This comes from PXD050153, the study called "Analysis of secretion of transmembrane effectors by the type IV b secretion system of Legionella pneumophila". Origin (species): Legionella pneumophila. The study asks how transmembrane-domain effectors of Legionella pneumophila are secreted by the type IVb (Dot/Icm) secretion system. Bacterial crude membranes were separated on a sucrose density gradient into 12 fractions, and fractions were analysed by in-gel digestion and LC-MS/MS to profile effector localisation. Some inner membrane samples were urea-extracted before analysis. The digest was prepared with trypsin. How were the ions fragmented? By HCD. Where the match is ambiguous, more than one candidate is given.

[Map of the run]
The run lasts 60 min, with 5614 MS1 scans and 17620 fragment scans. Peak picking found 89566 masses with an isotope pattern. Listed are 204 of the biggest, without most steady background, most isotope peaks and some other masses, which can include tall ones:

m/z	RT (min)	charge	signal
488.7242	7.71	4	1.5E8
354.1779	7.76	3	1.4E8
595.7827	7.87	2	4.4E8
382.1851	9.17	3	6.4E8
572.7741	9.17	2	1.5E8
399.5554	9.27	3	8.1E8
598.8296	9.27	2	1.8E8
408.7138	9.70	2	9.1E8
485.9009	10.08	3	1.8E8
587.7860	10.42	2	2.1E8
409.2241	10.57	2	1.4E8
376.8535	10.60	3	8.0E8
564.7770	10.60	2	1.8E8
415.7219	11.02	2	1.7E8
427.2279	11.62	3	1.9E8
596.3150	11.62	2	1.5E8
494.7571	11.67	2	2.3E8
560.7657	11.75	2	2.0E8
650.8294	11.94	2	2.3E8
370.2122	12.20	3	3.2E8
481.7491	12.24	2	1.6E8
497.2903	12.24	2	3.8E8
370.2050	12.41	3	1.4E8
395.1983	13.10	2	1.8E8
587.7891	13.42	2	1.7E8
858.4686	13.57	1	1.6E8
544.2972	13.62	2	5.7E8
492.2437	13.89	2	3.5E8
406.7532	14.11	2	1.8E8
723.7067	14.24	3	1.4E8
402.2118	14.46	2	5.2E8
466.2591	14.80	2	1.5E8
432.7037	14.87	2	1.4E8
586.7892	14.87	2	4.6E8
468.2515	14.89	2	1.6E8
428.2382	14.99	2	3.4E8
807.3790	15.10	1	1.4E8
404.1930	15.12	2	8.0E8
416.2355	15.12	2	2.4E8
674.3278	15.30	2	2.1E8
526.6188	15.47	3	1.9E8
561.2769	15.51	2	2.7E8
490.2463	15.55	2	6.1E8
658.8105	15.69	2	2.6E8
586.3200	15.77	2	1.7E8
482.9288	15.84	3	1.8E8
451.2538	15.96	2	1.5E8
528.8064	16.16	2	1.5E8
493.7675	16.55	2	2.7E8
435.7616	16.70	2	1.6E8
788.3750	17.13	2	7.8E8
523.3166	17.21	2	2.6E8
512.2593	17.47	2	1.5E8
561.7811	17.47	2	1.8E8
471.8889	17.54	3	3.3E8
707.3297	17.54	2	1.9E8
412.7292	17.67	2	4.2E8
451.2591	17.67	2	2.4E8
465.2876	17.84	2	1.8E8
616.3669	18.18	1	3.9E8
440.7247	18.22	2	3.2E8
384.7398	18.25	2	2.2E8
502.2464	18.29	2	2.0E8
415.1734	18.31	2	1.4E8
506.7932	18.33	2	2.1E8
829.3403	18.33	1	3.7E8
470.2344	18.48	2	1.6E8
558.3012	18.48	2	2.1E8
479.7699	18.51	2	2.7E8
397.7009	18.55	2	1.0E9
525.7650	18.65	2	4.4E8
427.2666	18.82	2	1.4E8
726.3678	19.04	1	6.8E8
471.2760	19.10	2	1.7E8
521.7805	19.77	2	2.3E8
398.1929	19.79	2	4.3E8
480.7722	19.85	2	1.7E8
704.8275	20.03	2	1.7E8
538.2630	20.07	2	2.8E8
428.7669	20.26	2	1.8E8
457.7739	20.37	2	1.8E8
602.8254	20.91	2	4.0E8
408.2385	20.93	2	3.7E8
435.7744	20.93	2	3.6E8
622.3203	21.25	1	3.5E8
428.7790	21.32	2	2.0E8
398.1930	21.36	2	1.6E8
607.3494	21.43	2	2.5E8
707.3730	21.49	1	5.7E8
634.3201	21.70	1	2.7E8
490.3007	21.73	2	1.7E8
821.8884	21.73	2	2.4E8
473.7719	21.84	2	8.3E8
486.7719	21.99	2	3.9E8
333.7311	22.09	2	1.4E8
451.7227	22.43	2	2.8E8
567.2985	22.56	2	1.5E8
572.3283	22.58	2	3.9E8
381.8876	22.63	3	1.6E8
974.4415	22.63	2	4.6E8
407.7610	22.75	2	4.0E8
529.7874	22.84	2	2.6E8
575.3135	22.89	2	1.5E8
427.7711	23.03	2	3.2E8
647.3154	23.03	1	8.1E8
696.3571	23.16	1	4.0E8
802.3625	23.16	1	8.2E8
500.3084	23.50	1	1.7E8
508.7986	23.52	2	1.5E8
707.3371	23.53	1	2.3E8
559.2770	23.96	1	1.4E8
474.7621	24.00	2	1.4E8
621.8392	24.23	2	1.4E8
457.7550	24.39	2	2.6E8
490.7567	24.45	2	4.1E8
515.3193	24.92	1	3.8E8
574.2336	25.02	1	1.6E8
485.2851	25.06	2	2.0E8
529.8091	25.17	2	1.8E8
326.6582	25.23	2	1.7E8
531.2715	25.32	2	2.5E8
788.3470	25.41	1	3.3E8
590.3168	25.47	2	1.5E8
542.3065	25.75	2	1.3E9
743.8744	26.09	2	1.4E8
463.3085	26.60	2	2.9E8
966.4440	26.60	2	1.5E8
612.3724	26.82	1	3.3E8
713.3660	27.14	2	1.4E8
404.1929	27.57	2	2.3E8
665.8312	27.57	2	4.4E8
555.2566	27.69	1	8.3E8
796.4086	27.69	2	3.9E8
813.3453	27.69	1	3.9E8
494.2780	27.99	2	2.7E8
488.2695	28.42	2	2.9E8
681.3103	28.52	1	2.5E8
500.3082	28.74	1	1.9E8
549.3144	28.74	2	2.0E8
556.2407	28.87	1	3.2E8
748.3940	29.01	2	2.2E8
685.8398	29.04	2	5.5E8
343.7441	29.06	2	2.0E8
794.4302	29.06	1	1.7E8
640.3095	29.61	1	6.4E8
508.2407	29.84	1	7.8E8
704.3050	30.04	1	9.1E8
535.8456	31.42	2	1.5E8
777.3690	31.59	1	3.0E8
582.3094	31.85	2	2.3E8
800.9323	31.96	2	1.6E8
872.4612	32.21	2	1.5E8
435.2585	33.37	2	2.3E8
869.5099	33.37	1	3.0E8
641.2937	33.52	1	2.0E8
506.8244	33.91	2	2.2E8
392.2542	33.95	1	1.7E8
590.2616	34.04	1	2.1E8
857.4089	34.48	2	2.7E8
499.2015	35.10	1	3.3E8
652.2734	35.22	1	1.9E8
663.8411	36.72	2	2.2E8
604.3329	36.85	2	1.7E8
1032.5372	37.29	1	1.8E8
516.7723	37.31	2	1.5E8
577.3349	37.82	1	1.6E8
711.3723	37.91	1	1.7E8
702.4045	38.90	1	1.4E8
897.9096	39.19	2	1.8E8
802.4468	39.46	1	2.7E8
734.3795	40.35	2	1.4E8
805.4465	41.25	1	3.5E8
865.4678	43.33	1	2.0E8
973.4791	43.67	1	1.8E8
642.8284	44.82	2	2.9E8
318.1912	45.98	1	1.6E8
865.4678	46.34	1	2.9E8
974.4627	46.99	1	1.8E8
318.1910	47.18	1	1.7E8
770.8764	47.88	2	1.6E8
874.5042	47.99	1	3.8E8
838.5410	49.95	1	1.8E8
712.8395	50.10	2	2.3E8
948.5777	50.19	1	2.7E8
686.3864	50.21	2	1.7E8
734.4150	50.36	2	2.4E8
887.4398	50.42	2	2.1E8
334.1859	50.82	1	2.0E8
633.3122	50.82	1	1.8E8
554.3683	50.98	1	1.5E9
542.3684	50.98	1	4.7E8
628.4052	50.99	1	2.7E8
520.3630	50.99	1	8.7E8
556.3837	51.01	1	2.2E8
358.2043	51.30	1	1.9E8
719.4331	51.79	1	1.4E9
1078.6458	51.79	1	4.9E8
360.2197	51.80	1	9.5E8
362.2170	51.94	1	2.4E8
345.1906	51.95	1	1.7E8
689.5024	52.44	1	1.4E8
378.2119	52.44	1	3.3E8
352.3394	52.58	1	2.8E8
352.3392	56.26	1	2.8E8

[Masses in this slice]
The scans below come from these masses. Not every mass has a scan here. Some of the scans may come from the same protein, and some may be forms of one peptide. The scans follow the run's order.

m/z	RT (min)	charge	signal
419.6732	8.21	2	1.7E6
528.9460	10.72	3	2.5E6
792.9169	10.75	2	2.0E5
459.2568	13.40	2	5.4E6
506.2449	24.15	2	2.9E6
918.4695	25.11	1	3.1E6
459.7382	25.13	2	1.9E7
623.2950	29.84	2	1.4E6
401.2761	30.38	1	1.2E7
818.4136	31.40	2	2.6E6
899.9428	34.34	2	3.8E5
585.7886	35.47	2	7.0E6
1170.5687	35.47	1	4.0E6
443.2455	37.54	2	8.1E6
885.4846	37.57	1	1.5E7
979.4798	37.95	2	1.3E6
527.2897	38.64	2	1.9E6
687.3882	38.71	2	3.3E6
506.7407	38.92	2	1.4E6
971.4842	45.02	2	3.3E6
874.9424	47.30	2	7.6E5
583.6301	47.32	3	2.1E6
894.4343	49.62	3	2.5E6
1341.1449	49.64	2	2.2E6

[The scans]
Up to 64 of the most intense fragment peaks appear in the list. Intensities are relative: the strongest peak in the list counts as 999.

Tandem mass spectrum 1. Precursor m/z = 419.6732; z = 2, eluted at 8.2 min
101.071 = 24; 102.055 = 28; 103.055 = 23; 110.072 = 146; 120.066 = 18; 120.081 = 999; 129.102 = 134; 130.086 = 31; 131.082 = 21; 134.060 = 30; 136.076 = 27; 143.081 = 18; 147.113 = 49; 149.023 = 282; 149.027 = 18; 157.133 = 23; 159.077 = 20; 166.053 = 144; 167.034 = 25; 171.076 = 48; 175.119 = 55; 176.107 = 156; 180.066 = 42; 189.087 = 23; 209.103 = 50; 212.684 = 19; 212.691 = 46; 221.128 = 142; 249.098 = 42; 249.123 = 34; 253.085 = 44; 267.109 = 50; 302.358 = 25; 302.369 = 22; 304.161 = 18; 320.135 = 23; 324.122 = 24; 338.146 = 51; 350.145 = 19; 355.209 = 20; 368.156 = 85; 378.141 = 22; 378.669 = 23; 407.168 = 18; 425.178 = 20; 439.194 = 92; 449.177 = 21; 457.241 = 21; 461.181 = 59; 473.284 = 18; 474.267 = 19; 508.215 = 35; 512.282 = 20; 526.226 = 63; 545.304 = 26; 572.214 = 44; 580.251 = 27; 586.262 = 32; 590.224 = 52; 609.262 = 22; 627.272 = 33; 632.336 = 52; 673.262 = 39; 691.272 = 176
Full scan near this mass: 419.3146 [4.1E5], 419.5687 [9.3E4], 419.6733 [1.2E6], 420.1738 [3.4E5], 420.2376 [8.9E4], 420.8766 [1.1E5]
Peptide call: FTEHASM(+15.99)
Confidence: 0.99
From: Outer membrane protein (JBK99_12835, A0A378KCP8)
Ions assigned: y1 at 166.053; y2 at 253.085; y3 at 324.122; y4 at 461.181; y5 at 590.224; y6 at 691.272; b2 at 249.123; b5 at 586.262; y2-CH4SO at 189.087; y5-CH4SO at 526.226; y5-H2O at 572.214; y6-CH4SO at 627.272; y6-H2O at 673.262; a2 at 221.128; internal-AS-CO at 131.082; internal-AS at 159.077; internal-HA at 209.103; internal-EH-H2O at 249.098; internal-EH at 267.109; internal-EHA-H2O at 320.135; internal-EHA at 338.146; internal-TEH-H2O at 350.145; internal-TEH at 368.156; internal-EHAS at 425.178; internal-TEHA at 439.194; E immonium at 102.055; H immonium at 110.072; F immonium at 120.081

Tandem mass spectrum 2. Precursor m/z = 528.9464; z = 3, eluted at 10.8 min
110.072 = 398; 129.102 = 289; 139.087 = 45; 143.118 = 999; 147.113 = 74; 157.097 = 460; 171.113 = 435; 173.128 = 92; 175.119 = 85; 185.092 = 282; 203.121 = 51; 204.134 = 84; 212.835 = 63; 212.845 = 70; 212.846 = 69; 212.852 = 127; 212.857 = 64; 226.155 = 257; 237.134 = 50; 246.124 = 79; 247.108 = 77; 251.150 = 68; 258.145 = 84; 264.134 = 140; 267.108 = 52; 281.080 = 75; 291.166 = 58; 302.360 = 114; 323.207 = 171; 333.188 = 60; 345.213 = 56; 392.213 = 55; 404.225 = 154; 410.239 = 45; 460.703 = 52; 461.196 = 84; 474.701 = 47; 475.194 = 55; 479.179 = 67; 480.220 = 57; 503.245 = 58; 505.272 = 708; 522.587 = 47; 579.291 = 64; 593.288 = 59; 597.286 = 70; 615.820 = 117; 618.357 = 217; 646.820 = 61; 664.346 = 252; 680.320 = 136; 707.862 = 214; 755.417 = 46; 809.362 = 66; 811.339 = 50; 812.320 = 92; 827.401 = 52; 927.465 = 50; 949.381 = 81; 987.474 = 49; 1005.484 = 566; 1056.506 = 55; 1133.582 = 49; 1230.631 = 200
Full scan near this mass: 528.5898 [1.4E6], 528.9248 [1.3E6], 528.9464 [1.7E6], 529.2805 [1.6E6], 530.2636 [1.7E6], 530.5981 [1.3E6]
Peptide call: AVSPPKPVESSNTSGK
Confidence: 0.99
From: Uncharacterized protein (O6C86_10915, A0AAP3HEQ6)
Ions assigned: y1 at 147.113; y2 at 204.134; y3 at 291.166; y4 at 392.213; y6 at 593.288; y7 at 680.320; y8 at 809.362; y10 at 1005.484; y10(2+) at 503.245; y11 at 1133.582; y12 at 1230.631; y12(2+) at 615.820; y13(2+) at 664.346; y14(2+) at 707.862; b2 at 171.113; b3 at 258.145; y1-H2O at 129.102; y10-H2O at 987.474; a2 at 143.118; internal-PPK at 323.207; internal-SPPK at 410.239

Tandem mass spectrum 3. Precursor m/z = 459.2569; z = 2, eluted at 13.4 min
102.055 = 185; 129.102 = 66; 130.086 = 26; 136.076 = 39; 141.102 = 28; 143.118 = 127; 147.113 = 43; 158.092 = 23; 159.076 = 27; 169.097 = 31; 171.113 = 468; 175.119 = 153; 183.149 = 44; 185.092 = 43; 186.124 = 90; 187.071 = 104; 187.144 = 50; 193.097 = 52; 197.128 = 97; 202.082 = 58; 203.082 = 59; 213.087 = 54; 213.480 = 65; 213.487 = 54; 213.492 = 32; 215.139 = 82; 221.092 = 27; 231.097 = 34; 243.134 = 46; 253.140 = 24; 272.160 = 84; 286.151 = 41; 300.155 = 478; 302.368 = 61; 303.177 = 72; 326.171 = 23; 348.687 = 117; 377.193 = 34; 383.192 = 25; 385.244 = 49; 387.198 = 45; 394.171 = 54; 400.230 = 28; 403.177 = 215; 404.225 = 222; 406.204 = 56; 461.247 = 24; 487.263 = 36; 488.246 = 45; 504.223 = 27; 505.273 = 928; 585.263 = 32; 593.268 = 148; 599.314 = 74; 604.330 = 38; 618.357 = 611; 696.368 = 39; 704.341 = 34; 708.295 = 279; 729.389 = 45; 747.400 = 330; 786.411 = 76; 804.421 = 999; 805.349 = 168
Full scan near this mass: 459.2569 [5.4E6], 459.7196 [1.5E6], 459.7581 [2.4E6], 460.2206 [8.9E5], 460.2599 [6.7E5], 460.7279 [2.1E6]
Peptide call: LGEITTQR
Confidence: 0.99
From: Uncharacterized protein (O6C86_10915, A0AAP3HEQ6)
Ions assigned: y1 at 175.119; y2 at 303.177; y3 at 404.225; y4 at 505.273; y4(2+) at 253.140; y5 at 618.357; y6 at 747.400; y7 at 804.421; b2 at 171.113; b3 at 300.155; y1-NH3 at 158.092; y2-NH3 at 286.151; y3-NH3 at 387.198; y4-H2O at 487.263; y4-NH3 at 488.246; y6-H2O at 729.389; y7-H2O at 786.411; a2 at 143.118; a3 at 272.160; internal-GE-CO at 159.076; internal-GE at 187.071; internal-IT-CO at 187.144; internal-IT-H2O at 197.128; internal-IT at 215.139; internal-EI at 243.134; E immonium at 102.055

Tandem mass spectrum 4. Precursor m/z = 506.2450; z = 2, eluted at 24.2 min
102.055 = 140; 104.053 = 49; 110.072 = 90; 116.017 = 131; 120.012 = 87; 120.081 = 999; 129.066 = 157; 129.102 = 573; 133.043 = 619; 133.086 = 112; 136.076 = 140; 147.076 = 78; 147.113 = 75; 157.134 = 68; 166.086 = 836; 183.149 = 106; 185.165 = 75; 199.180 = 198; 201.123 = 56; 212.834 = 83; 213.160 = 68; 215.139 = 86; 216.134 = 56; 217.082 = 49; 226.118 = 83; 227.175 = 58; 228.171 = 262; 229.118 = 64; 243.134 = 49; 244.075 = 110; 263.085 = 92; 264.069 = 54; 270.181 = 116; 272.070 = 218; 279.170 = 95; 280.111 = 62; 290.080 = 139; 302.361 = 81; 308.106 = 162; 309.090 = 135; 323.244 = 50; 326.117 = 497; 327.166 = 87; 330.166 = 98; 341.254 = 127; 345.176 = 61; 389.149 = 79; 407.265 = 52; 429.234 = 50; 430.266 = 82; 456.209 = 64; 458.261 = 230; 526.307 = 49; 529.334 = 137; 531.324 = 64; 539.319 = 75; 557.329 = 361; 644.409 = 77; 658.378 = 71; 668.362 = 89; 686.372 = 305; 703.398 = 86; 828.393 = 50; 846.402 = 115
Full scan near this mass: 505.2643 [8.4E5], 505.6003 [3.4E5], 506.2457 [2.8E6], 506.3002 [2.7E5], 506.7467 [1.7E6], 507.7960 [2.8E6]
Peptide call: KSEIVEC(+57.02)F
Confidence: 0.99
From: Uncharacterized protein (O6C86_10915, A0AAP3HEQ6)
Ions assigned: y1 at 166.086; y2 at 326.117; b2 at 216.134; b3 at 345.176; b4 at 458.261; b5 at 557.329; b5(2+) at 279.170; b6 at 686.372; b7 at 846.402; y2-H2O at 308.106; b3-H2O at 327.166; b5-H2O at 539.319; b6-H2O at 668.362; b7-H2O at 828.393; a4 at 430.266; a5 at 529.334; a6 at 658.378; internal-SEI at 330.166; internal-VEC(+57.02) at 389.149; internal-SEIV at 429.234; E immonium at 102.055; F immonium at 120.081; C(cam) immonium at 133.043

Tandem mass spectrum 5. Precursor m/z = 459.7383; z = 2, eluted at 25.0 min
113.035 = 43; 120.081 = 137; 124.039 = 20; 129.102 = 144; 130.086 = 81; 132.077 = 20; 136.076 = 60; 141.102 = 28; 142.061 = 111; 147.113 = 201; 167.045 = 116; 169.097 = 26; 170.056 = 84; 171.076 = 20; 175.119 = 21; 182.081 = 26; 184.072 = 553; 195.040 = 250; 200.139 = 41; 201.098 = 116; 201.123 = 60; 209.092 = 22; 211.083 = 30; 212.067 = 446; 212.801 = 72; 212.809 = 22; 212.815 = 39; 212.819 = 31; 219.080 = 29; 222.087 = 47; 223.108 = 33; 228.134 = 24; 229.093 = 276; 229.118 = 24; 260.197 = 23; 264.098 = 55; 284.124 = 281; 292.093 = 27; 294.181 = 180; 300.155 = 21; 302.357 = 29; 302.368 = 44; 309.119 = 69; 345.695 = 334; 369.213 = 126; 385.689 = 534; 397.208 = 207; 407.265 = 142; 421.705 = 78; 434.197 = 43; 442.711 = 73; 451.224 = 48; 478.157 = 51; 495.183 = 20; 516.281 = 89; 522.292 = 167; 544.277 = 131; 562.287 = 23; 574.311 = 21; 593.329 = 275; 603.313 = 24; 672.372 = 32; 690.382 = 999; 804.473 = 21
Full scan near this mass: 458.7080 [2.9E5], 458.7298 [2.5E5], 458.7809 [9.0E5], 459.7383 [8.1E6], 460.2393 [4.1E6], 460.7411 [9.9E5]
Peptide call: NNPADLFK
Confidence: 0.99
From: Outer membrane protein (JBK99_12835, A0A378KCP8)
Ions assigned: y1 at 147.113; y2 at 294.181; y3 at 407.265; y4 at 522.292; y5 at 593.329; y6 at 690.382; y6(2+) at 345.695; b2 at 229.093; y1-H2O at 129.102; y1-NH3 at 130.086; y6-H2O at 672.372; b2-H2O at 211.083; b2-NH3 at 212.067; b3-NH3 at 309.119; b5-NH3 at 495.183; a2 at 201.098; parent-NH3(2+) at 451.224; internal-PA-CO at 141.102; internal-PA at 169.097; internal-DL-CO at 201.123; internal-DL at 229.118; internal-PAD at 284.124; internal-ADL at 300.155; internal-PADL at 397.208; internal-PADLF at 544.277; F immonium at 120.081

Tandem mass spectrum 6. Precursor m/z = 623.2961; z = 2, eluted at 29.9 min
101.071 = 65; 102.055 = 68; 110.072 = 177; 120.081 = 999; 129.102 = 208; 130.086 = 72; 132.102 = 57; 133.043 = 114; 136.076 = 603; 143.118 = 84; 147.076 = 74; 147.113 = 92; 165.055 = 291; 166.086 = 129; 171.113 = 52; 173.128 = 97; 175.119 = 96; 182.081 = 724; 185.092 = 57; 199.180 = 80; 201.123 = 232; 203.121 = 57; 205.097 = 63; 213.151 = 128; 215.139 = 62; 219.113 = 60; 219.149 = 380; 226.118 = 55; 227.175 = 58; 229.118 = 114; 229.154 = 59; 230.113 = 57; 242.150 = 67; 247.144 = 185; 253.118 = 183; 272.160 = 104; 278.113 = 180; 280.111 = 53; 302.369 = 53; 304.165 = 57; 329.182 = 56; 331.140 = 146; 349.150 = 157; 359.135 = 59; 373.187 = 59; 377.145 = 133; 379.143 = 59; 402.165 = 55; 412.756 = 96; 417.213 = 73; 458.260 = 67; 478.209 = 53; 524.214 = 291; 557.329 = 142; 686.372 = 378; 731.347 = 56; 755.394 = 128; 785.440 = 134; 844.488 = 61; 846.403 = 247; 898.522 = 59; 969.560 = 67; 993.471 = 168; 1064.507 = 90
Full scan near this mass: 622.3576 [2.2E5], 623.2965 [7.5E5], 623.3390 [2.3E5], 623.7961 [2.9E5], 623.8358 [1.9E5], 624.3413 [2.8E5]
Relative to scan 4, the neutral mass is about 234.10 Da heavier. The peaks in common include that scan's b4, b5, b6 and b7.
Peptide call: KSEIVEC(+57.02)FAY
Confidence: 0.99
From: Uncharacterized protein (O6C86_10915, A0AAP3HEQ6)
Ions assigned: y1 at 182.081; y2 at 253.118; b4 at 458.260; b5 at 557.329; b6 at 686.372; b7 at 846.403; b8 at 993.471; b9 at 1064.507; internal-C(+57.02)FA at 379.143; E immonium at 102.055; F immonium at 120.081; C(cam) immonium at 133.043; Y immonium at 136.076

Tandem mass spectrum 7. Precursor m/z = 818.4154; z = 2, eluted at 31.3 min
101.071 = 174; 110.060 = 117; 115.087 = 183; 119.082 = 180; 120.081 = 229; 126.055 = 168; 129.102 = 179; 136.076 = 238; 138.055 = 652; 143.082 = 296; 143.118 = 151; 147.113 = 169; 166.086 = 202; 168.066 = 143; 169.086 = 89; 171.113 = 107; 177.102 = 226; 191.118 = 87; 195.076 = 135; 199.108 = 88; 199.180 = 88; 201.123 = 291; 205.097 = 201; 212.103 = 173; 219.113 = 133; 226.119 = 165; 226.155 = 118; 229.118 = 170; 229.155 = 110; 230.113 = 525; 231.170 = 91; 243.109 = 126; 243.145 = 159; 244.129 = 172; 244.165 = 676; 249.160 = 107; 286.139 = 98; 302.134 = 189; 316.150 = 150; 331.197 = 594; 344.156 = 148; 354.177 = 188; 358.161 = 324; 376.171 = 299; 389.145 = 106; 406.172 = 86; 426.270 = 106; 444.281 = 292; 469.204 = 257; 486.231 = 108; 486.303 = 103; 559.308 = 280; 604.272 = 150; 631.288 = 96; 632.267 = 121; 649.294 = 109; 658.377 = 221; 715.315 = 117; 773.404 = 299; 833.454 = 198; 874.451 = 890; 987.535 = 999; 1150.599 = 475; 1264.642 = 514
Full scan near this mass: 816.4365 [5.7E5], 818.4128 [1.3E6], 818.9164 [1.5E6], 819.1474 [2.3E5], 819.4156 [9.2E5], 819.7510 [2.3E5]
Peptide call: AATQNYLTDVDLSPK
Confidence: 0.99
From: Outer membrane protein (JBK99_12835, A0A378KCP8)
Ions assigned: y1 at 147.113; y2 at 244.165; y3 at 331.197; y4 at 444.281; y5 at 559.308; y6 at 658.377; y7 at 773.404; y8 at 874.451; y9 at 987.535; y10 at 1150.599; y11 at 1264.642; b2 at 143.082; b3 at 244.129; b5 at 486.231; b6 at 649.294; y1-H2O at 129.102; y2-H2O at 226.155; y4-H2O at 426.270; b3-H2O at 226.119; b4-H2O at 354.177; b5-NH3 at 469.204; b6-H2O at 631.288; b6-NH3 at 632.267; a2 at 115.087; internal-LS at 201.123; internal-TQ-H2O at 212.103; internal-DL at 229.118; internal-TQ at 230.113; internal-QN at 243.109; internal-TDV at 316.150; internal-TQN at 344.156; internal-QNY at 406.172; Q immonium at 101.071; Y immonium at 136.076

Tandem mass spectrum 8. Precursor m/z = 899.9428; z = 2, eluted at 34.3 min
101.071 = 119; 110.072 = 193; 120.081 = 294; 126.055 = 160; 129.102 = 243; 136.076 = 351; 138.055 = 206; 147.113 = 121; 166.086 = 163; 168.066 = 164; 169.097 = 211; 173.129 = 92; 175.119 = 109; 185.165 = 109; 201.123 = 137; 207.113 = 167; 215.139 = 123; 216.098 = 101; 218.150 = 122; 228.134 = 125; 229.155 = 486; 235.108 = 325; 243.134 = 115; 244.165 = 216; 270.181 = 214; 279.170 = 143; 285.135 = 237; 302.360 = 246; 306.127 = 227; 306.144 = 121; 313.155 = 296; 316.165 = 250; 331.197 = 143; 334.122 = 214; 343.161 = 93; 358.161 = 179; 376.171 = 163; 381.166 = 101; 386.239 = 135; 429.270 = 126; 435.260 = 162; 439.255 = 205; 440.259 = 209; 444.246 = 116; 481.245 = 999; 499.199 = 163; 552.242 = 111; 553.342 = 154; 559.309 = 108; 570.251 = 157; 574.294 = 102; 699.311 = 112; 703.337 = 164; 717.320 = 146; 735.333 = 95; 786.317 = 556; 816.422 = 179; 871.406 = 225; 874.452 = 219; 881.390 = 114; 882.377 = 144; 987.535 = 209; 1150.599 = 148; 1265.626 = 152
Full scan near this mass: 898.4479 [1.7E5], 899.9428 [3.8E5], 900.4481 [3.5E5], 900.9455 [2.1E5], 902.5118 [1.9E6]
Against scan 7, this peptide measures about 163.05 Da heavier. The peaks in common include scan 7's y1, y2, y3, y5, y8, y9 and y10. Moved by the same mass: scan 7's b2 to 306.144 (b3 here).
Peptide call: YAATQNYLTDVDLSPK
Confidence: 0.90
From: Outer membrane protein (JBK99_12835, A0A378KCP8)
Ions assigned: y1 at 147.113; y2 at 244.165; y3 at 331.197; y5 at 559.309; y8 at 874.452; y9 at 987.535; y10 at 1150.599; b2 at 235.108; b3 at 306.144; y1-H2O at 129.102; a2 at 207.113; Q immonium at 101.071; Y immonium at 136.076

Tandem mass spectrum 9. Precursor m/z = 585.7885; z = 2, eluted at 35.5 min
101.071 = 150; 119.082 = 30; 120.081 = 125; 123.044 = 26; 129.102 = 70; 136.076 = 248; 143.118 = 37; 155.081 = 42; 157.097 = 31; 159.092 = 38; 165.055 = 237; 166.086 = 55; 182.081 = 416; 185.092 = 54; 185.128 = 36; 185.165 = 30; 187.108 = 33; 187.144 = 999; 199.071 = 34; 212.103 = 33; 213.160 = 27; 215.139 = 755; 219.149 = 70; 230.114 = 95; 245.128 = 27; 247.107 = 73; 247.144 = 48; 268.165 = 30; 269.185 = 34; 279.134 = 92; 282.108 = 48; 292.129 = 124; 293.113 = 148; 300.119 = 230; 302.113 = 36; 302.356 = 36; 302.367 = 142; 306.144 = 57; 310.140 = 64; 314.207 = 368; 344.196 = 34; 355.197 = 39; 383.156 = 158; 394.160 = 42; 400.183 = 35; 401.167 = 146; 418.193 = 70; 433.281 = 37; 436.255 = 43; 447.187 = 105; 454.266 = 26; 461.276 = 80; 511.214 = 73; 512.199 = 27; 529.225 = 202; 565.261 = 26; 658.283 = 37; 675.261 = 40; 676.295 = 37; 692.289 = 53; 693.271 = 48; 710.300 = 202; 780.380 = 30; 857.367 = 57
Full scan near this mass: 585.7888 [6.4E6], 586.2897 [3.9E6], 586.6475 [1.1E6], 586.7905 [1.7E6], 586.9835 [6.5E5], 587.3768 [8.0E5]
Peptide call: TIVFPSDTQY
Confidence: 0.99
From: Outer membrane protein (JBK99_12835, A0A378KCP8)
Ions assigned: y1 at 182.081; y2 at 310.140; y6 at 710.300; y7 at 857.367; b2 at 215.139; b3 at 314.207; b4 at 461.276; y2-H2O at 292.129; y2-NH3 at 293.113; y3-NH3 at 394.160; y6-H2O at 692.289; y6-NH3 at 693.271; a2 at 187.144; a4 at 433.281; internal-PS-CO at 157.097; internal-PS at 185.092; internal-IV-CO at 185.165; internal-TQ-H2O at 212.103; internal-IV at 213.160; internal-VF-CO at 219.149; internal-TQ at 230.114; internal-FP at 245.128; internal-VF at 247.144; internal-PSD-H2O at 282.108; internal-PSD at 300.119; internal-VFP at 344.196; internal-PSDT at 401.167; internal-FPSD at 447.187; internal-PSDTQ at 529.225; Q immonium at 101.071; F immonium at 120.081; Y immonium at 136.076

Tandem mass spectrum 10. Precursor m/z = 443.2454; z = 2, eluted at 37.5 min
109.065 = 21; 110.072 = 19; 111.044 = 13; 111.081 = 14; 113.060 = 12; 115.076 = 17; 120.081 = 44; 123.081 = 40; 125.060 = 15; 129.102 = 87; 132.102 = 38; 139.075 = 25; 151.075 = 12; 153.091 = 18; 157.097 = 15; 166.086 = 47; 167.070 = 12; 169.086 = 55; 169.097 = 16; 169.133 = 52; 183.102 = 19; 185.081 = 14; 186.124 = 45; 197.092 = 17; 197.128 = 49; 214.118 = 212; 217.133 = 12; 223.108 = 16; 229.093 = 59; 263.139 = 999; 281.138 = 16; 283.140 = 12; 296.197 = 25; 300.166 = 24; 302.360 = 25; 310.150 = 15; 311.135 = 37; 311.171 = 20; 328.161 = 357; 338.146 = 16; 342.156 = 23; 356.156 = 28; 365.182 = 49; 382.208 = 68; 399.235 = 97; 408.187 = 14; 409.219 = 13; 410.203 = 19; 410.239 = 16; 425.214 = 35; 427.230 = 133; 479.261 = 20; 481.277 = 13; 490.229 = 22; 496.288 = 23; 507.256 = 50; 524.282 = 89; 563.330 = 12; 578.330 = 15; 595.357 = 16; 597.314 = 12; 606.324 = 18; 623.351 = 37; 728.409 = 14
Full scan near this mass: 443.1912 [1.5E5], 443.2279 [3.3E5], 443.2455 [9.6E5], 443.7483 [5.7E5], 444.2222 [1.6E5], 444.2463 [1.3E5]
Peptide call: VNNVPVPF
Confidence: 0.98
From: Outer membrane protein (JBK99_12835, A0A378KCP8)
Ions assigned: y1 at 166.086; y2 at 263.139; b2 at 214.118; b3 at 328.161; b4 at 427.230; b5 at 524.282; b6 at 623.351; b2-NH3 at 197.092; b3-H2O at 310.150; b3-NH3 at 311.135; b4-H2O at 409.219; b4-NH3 at 410.203; b5-NH3 at 507.256; b6-NH3 at 606.324; a2 at 186.124; a3 at 300.166; a4 at 399.235; a5 at 496.288; a6 at 595.357; internal-VP-CO at 169.133; internal-VP at 197.128; internal-NN at 229.093; internal-VPV at 296.197; internal-NVP at 311.171; internal-NVPV at 410.239; internal-NNVP at 425.214; F immonium at 120.081

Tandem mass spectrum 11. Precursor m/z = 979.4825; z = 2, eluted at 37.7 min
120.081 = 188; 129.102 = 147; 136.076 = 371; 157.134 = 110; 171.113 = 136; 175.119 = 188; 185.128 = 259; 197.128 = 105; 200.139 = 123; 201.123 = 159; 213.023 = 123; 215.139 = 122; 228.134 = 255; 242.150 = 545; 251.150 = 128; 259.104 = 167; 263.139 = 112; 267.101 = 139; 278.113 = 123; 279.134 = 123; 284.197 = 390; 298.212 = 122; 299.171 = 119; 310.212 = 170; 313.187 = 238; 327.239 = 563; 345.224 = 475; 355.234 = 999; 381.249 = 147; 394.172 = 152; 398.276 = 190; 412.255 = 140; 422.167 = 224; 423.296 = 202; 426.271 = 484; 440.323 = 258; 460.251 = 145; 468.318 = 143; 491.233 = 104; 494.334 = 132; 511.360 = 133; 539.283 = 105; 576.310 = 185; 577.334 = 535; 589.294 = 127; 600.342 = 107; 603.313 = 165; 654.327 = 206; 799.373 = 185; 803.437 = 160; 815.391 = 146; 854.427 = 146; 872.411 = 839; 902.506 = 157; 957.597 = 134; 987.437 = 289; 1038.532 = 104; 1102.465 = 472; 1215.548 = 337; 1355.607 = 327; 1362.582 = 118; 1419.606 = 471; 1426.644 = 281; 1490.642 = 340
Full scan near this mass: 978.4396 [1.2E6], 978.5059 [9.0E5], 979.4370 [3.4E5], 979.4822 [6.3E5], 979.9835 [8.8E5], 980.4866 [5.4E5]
Peptide call: LGIALAGM(+15.99)IDDGPEEDGLR
Confidence: 0.99
From: Outer membrane protein (JBK99_12835, A0A378KCP8)
Ions assigned: y1 at 175.119; y3 at 345.224; y4 at 460.251; y5 at 589.294; y7 at 815.391; y8 at 872.411; y9 at 987.437; y10 at 1102.465; y11 at 1215.548; y12 at 1362.582; y13 at 1419.606; y14 at 1490.642; b2 at 171.113; b3 at 284.197; b4 at 355.234; b5 at 468.318; y13-CH4SO at 1355.607; y14-CH4SO at 1426.644; a4 at 327.239; a5 at 440.323; internal-GIA at 242.150; internal-IAL at 298.212; internal-ALAG at 313.187

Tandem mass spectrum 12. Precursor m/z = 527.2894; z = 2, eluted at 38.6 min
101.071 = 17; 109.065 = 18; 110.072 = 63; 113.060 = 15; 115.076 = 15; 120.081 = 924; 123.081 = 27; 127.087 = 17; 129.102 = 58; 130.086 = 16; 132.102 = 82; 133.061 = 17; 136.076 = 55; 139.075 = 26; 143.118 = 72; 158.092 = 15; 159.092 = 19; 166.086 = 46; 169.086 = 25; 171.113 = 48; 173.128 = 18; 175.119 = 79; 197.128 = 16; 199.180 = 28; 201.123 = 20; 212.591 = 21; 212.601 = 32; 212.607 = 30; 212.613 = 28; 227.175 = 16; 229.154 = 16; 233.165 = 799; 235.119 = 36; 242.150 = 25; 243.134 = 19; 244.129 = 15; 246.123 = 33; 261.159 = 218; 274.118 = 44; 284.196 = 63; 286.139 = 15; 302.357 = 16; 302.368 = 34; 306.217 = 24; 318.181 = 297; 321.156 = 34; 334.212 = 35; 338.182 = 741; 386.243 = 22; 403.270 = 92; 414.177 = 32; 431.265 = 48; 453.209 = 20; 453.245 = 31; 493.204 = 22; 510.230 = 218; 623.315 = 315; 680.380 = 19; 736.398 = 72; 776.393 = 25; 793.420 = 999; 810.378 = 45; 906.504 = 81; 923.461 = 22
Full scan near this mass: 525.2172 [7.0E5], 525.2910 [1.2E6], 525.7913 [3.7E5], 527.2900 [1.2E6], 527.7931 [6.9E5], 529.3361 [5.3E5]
Peptide call: FLGLIGDYR
Confidence: 0.99
From: Outer membrane protein (JBK99_12835, A0A378KCP8)
Ions assigned: y1 at 175.119; y2 at 338.182; y3 at 453.209; y4 at 510.230; y5 at 623.315; y6 at 736.398; y7 at 793.420; y8 at 906.504; b2 at 261.159; b3 at 318.181; b4 at 431.265; y1-NH3 at 158.092; y2-NH3 at 321.156; y4-NH3 at 493.204; y7-NH3 at 776.393; a2 at 233.165; a4 at 403.270; internal-LG-CO at 143.118; internal-LG at 171.113; internal-LI-CO at 199.180; internal-LI at 227.175; internal-LGL at 284.196; internal-IGD at 286.139; F immonium at 120.081; Y immonium at 136.076

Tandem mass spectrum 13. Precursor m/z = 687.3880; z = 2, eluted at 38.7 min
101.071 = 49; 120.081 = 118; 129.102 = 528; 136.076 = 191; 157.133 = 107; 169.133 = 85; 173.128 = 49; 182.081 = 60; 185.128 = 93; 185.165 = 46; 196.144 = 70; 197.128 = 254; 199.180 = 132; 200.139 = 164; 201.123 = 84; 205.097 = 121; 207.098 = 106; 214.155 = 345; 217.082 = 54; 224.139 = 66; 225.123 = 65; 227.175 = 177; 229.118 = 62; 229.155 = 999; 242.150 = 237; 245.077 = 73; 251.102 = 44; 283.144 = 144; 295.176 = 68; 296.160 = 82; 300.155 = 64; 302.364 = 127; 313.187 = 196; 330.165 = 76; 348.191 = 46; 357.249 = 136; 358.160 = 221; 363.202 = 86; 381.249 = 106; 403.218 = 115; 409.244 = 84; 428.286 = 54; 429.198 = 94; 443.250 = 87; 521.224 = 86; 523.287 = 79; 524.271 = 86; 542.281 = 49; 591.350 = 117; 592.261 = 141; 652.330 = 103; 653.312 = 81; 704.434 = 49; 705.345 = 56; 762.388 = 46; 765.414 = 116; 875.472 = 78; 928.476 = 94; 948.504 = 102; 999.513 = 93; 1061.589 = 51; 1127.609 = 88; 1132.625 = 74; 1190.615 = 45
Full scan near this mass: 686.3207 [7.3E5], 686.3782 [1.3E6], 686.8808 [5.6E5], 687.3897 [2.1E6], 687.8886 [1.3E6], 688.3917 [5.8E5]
Peptide call: QLAIDEIYAKPL
Confidence: 0.99
From: Uncharacterized protein (O6C86_10915, A0AAP3HEQ6)
Ions assigned: y2 at 229.155; y3 at 357.249; y4 at 428.286; y5 at 591.350; y6 at 704.434; y8 at 948.504; y9 at 1061.589; y10 at 1132.625; b2 at 242.150; b3 at 313.187; b2-H2O at 224.139; b2-NH3 at 225.123; b3-H2O at 295.176; b3-NH3 at 296.160; b4-NH3 at 409.244; b5-H2O at 523.287; b5-NH3 at 524.271; b6-H2O at 652.330; b6-NH3 at 653.312; b7-H2O at 765.414; b8-H2O at 928.476; b9-H2O at 999.513; b10-H2O at 1127.609; a1 at 101.071; a2 at 214.155; internal-LA-CO at 157.133; internal-LA at 185.128; internal-AK at 200.139; internal-ID-CO at 201.123; internal-DE-CO at 217.082; internal-ID at 229.118; internal-DE at 245.077; internal-AID at 300.155; internal-IYA at 348.191; internal-IDE at 358.160; internal-YAK at 363.202; internal-AIDE at 429.198; internal-DEIY at 521.224; Y immonium at 136.076

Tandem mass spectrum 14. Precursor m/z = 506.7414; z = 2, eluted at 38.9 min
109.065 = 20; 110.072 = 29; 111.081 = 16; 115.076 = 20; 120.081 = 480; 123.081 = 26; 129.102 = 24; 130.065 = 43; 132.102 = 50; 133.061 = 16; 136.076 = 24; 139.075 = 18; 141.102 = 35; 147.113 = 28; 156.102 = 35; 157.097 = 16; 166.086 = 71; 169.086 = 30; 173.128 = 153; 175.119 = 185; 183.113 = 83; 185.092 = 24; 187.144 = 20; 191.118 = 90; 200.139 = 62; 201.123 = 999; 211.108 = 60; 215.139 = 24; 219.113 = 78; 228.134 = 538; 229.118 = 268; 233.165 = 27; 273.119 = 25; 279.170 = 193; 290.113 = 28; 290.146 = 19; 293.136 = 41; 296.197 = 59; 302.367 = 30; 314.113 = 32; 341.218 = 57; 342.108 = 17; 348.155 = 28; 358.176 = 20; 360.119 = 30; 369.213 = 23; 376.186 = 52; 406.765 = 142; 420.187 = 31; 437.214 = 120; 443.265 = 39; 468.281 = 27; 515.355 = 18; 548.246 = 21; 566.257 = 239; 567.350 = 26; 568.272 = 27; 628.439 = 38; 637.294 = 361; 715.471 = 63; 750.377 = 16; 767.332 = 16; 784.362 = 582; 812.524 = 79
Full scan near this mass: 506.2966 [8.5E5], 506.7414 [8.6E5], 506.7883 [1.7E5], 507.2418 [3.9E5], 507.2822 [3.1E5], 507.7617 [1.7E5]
Peptide call: DIFAEFDR
Confidence: 0.99
From: Uncharacterized protein (O6C86_10915, A0AAP3HEQ6)
Ions assigned: y1 at 175.119; y2 at 290.146; y3 at 437.214; y4 at 566.257; y5 at 637.294; y6 at 784.362; b2 at 229.118; b3 at 376.186; y2-NH3 at 273.119; y3-NH3 at 420.187; y4-H2O at 548.246; y6-NH3 at 767.332; b2-H2O at 211.108; b3-H2O at 358.176; a2 at 201.123; internal-FA-CO at 191.118; internal-FA at 219.113; internal-FAE at 348.155; F immonium at 120.081

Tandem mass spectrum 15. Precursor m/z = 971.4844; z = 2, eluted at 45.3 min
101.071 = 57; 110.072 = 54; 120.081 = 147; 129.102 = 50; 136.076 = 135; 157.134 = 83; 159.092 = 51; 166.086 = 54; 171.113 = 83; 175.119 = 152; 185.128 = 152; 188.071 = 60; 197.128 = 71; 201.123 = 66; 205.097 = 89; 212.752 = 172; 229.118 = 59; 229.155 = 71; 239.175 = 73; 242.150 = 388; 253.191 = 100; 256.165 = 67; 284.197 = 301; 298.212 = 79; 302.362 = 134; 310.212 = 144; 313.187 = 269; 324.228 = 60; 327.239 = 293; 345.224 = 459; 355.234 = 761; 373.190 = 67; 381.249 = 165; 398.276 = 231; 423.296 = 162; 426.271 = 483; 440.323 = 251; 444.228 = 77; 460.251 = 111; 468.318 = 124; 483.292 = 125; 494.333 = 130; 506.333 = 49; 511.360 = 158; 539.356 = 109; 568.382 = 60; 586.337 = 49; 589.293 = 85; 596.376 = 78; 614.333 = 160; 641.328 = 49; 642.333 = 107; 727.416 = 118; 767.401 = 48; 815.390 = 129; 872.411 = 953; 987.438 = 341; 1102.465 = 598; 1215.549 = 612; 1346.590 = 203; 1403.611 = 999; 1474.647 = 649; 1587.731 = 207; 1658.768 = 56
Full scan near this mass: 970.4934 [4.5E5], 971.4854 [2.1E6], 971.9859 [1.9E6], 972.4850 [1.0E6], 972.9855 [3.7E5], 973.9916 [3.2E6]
Compared with scan 11, this peptide measures about 16.00 Da lighter. Shared peaks include scan 11's y3, y4, y5, y7, y8, y9, y10 and y11. Shifted by that mass: that scan's y12 to 1346.590, y13 to 1403.611, y14 to 1474.647.
Peptide call: LGIALAGMIDDGPEEDGLR
Confidence: 0.99
From: Outer membrane protein (JBK99_12835, A0A378KCP8)
Ions assigned: y1 at 175.119; y3 at 345.224; y4 at 460.251; y5 at 589.293; y7 at 815.390; y8 at 872.411; y9 at 987.438; y10 at 1102.465; y11 at 1215.549; y12 at 1346.590; y13 at 1403.611; y14 at 1474.647; y15 at 1587.731; y16 at 1658.768; b2 at 171.113; b3 at 284.197; b4 at 355.234; b5 at 468.318; b6 at 539.356; b7 at 596.376; b8 at 727.416; a4 at 327.239; a5 at 440.323; a6 at 511.360; a7 at 568.382; internal-IA-CO at 157.134; internal-IA at 185.128; internal-ID-CO at 201.123; internal-ID at 229.118; internal-GIA at 242.150; internal-ALA at 256.165; internal-IAL at 298.212; internal-ALAG at 313.187; internal-LAGM at 373.190

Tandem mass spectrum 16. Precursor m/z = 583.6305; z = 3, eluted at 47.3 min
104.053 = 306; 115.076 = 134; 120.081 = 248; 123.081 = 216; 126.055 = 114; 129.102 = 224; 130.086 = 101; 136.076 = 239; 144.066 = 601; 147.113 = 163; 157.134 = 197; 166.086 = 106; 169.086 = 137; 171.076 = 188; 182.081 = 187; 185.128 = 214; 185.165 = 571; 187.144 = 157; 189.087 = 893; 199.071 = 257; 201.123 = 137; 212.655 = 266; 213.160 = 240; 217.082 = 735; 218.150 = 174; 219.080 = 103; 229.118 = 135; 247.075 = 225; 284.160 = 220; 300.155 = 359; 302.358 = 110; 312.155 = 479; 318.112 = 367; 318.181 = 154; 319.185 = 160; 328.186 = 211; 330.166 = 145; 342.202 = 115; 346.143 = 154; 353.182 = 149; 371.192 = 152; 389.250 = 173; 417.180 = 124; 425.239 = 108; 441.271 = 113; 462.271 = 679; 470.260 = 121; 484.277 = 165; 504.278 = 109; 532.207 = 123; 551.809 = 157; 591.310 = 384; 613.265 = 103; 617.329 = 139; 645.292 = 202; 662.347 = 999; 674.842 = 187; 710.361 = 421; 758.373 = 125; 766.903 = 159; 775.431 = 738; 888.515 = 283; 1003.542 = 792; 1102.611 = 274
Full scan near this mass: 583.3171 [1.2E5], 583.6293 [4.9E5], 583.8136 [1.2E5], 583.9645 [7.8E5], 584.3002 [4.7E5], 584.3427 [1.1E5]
Peptide call: DTIADMVDLIASDNKK
Confidence: 0.99
From: Uncharacterized protein (O6C86_10915, A0AAP3HEQ6)
Ions assigned: y1 at 147.113; y3 at 389.250; y4 at 504.278; y5 at 591.310; y6 at 662.347; y7 at 775.431; y8 at 888.515; y9 at 1003.542; y10 at 1102.611; y10(2+) at 551.809; y11(2+) at 617.329; y12(2+) at 674.842; y13(2+) at 710.361; y14(2+) at 766.903; b2 at 217.082; b3 at 330.166; y1-H2O at 129.102; y1-NH3 at 130.086; b2-H2O at 199.071; b3-H2O at 312.155; a2 at 189.087; internal-IA-CO at 157.134; internal-IA at 185.128; internal-DL-CO at 201.123; internal-DM-CO at 219.080; internal-DL at 229.118; internal-DM at 247.075; internal-IAD at 300.155; internal-ADM at 318.112; internal-VDL at 328.186; internal-DLI at 342.202; internal-DMV at 346.143; internal-ADMV at 417.180; internal-VDLI at 441.271; M immonium at 104.053

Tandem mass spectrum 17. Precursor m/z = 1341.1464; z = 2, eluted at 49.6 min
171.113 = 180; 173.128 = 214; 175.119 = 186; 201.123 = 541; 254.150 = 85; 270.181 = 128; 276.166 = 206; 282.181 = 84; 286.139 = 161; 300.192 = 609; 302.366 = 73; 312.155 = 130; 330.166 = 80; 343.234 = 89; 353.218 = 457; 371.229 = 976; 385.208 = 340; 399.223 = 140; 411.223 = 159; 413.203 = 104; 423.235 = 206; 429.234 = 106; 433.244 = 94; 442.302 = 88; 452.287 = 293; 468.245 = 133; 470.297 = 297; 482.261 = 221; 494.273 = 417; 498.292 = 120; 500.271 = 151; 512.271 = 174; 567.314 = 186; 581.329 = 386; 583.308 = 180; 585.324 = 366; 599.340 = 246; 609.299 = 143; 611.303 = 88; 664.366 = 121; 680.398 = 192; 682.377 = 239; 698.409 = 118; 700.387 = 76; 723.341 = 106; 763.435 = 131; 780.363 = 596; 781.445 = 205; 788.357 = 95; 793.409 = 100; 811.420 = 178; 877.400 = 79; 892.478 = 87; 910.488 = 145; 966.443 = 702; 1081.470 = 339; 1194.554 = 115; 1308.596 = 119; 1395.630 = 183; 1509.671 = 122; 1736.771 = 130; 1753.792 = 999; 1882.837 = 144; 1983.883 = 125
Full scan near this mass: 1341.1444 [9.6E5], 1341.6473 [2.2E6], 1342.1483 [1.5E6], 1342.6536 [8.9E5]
Peptide call: TVVAVDLTEPFNSNLDWGNDAFTR
Confidence: 0.99
From: Outer membrane protein (JBK99_12835, A0A378KCP8)
Ions assigned: y1 at 175.119; y2 at 276.166; y3 at 423.235; y4 at 494.273; y5 at 609.299; y6 at 723.341; y7 at 780.363; y8 at 966.443; y9 at 1081.470; y10 at 1194.554; y11 at 1308.596; y12 at 1395.630; y13 at 1509.671; y15 at 1753.792; y15(2+) at 877.400; y16 at 1882.837; y17 at 1983.883; b2 at 201.123; b3 at 300.192; b4 at 371.229; b5 at 470.297; b6 at 585.324; b7 at 698.409; y15-NH3 at 1736.771; b3-H2O at 282.181; b4-H2O at 353.218; b5-H2O at 452.287; b6-H2O at 567.314; b7-H2O at 680.398; b8-H2O at 781.445; b9-H2O at 910.488; a2 at 173.128; a4 at 343.234; a5 at 442.302; internal-VA at 171.113; internal-VVA at 270.181; internal-AVD at 286.139; internal-DLT-H2O at 312.155; internal-DLT at 330.166; internal-VAVD at 385.208; internal-AVDL at 399.223; internal-VDLT at 429.234

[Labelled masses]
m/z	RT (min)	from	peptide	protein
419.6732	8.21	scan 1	FTEHASM(+15.99)	Outer membrane protein (A0A378KCP8)
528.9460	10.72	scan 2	AVSPPKPVESSNTSGK	Uncharacterized protein (A0AAP3HEQ6)
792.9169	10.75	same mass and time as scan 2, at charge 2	AVSPPKPVESSNTSGK	Uncharacterized protein (A0AAP3HEQ6)
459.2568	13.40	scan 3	LGEITTQR	Uncharacterized protein (A0AAP3HEQ6)
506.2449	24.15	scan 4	KSEIVEC(+57.02)F	Uncharacterized protein (A0AAP3HEQ6)
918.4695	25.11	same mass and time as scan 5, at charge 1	NNPADLFK	Outer membrane protein (A0A378KCP8)
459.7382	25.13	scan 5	NNPADLFK	Outer membrane protein (A0A378KCP8)
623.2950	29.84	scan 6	KSEIVEC(+57.02)FAY	Uncharacterized protein (A0AAP3HEQ6)
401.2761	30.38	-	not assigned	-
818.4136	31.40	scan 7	AATQNYLTDVDLSPK	Outer membrane protein (A0A378KCP8)
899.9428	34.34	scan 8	YAATQNYLTDVDLSPK	Outer membrane protein (A0A378KCP8)
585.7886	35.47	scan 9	TIVFPSDTQY	Outer membrane protein (A0A378KCP8)
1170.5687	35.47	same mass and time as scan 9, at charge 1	TIVFPSDTQY	Outer membrane protein (A0A378KCP8)
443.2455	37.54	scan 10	VNNVPVPF	Outer membrane protein (A0A378KCP8)
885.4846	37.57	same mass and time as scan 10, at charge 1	VNNVPVPF	Outer membrane protein (A0A378KCP8)
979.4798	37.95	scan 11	LGIALAGM(+15.99)IDDGPEEDGLR	Outer membrane protein (A0A378KCP8)
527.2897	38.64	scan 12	FLGLIGDYR	Outer membrane protein (A0A378KCP8)
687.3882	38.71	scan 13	QLAIDEIYAKPL	Uncharacterized protein (A0AAP3HEQ6)
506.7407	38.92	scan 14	DIFAEFDR	Uncharacterized protein (A0AAP3HEQ6)
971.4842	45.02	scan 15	LGIALAGMIDDGPEEDGLR	Outer membrane protein (A0A378KCP8)
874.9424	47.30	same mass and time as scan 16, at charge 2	DTIADMVDLIASDNKK	Uncharacterized protein (A0AAP3HEQ6)
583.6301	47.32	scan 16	DTIADMVDLIASDNKK	Uncharacterized protein (A0AAP3HEQ6)
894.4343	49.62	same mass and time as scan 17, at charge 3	TVVAVDLTEPFNSNLDWGNDAFTR	Outer membrane protein (A0A378KCP8)
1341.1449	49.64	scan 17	TVVAVDLTEPFNSNLDWGNDAFTR	Outer membrane protein (A0A378KCP8)

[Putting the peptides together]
- Scans 1, 5, 7, 8, 9, 10, 11, 12, 15 and 17: 9 peptides of Outer membrane protein (JBK99_12835, A0A378KCP8). These scans cover residues 30-37, 94-133, 300-344 and 363-370 of its 390 residues.
- Scans 2, 3, 4, 6, 13, 14 and 16: 7 peptides of Uncharacterized protein (O6C86_10915, A0AAP3HEQ6). These scans cover residues 86-95, 99-110, 114-121, 207-238 and 256-263 of its 347 residues.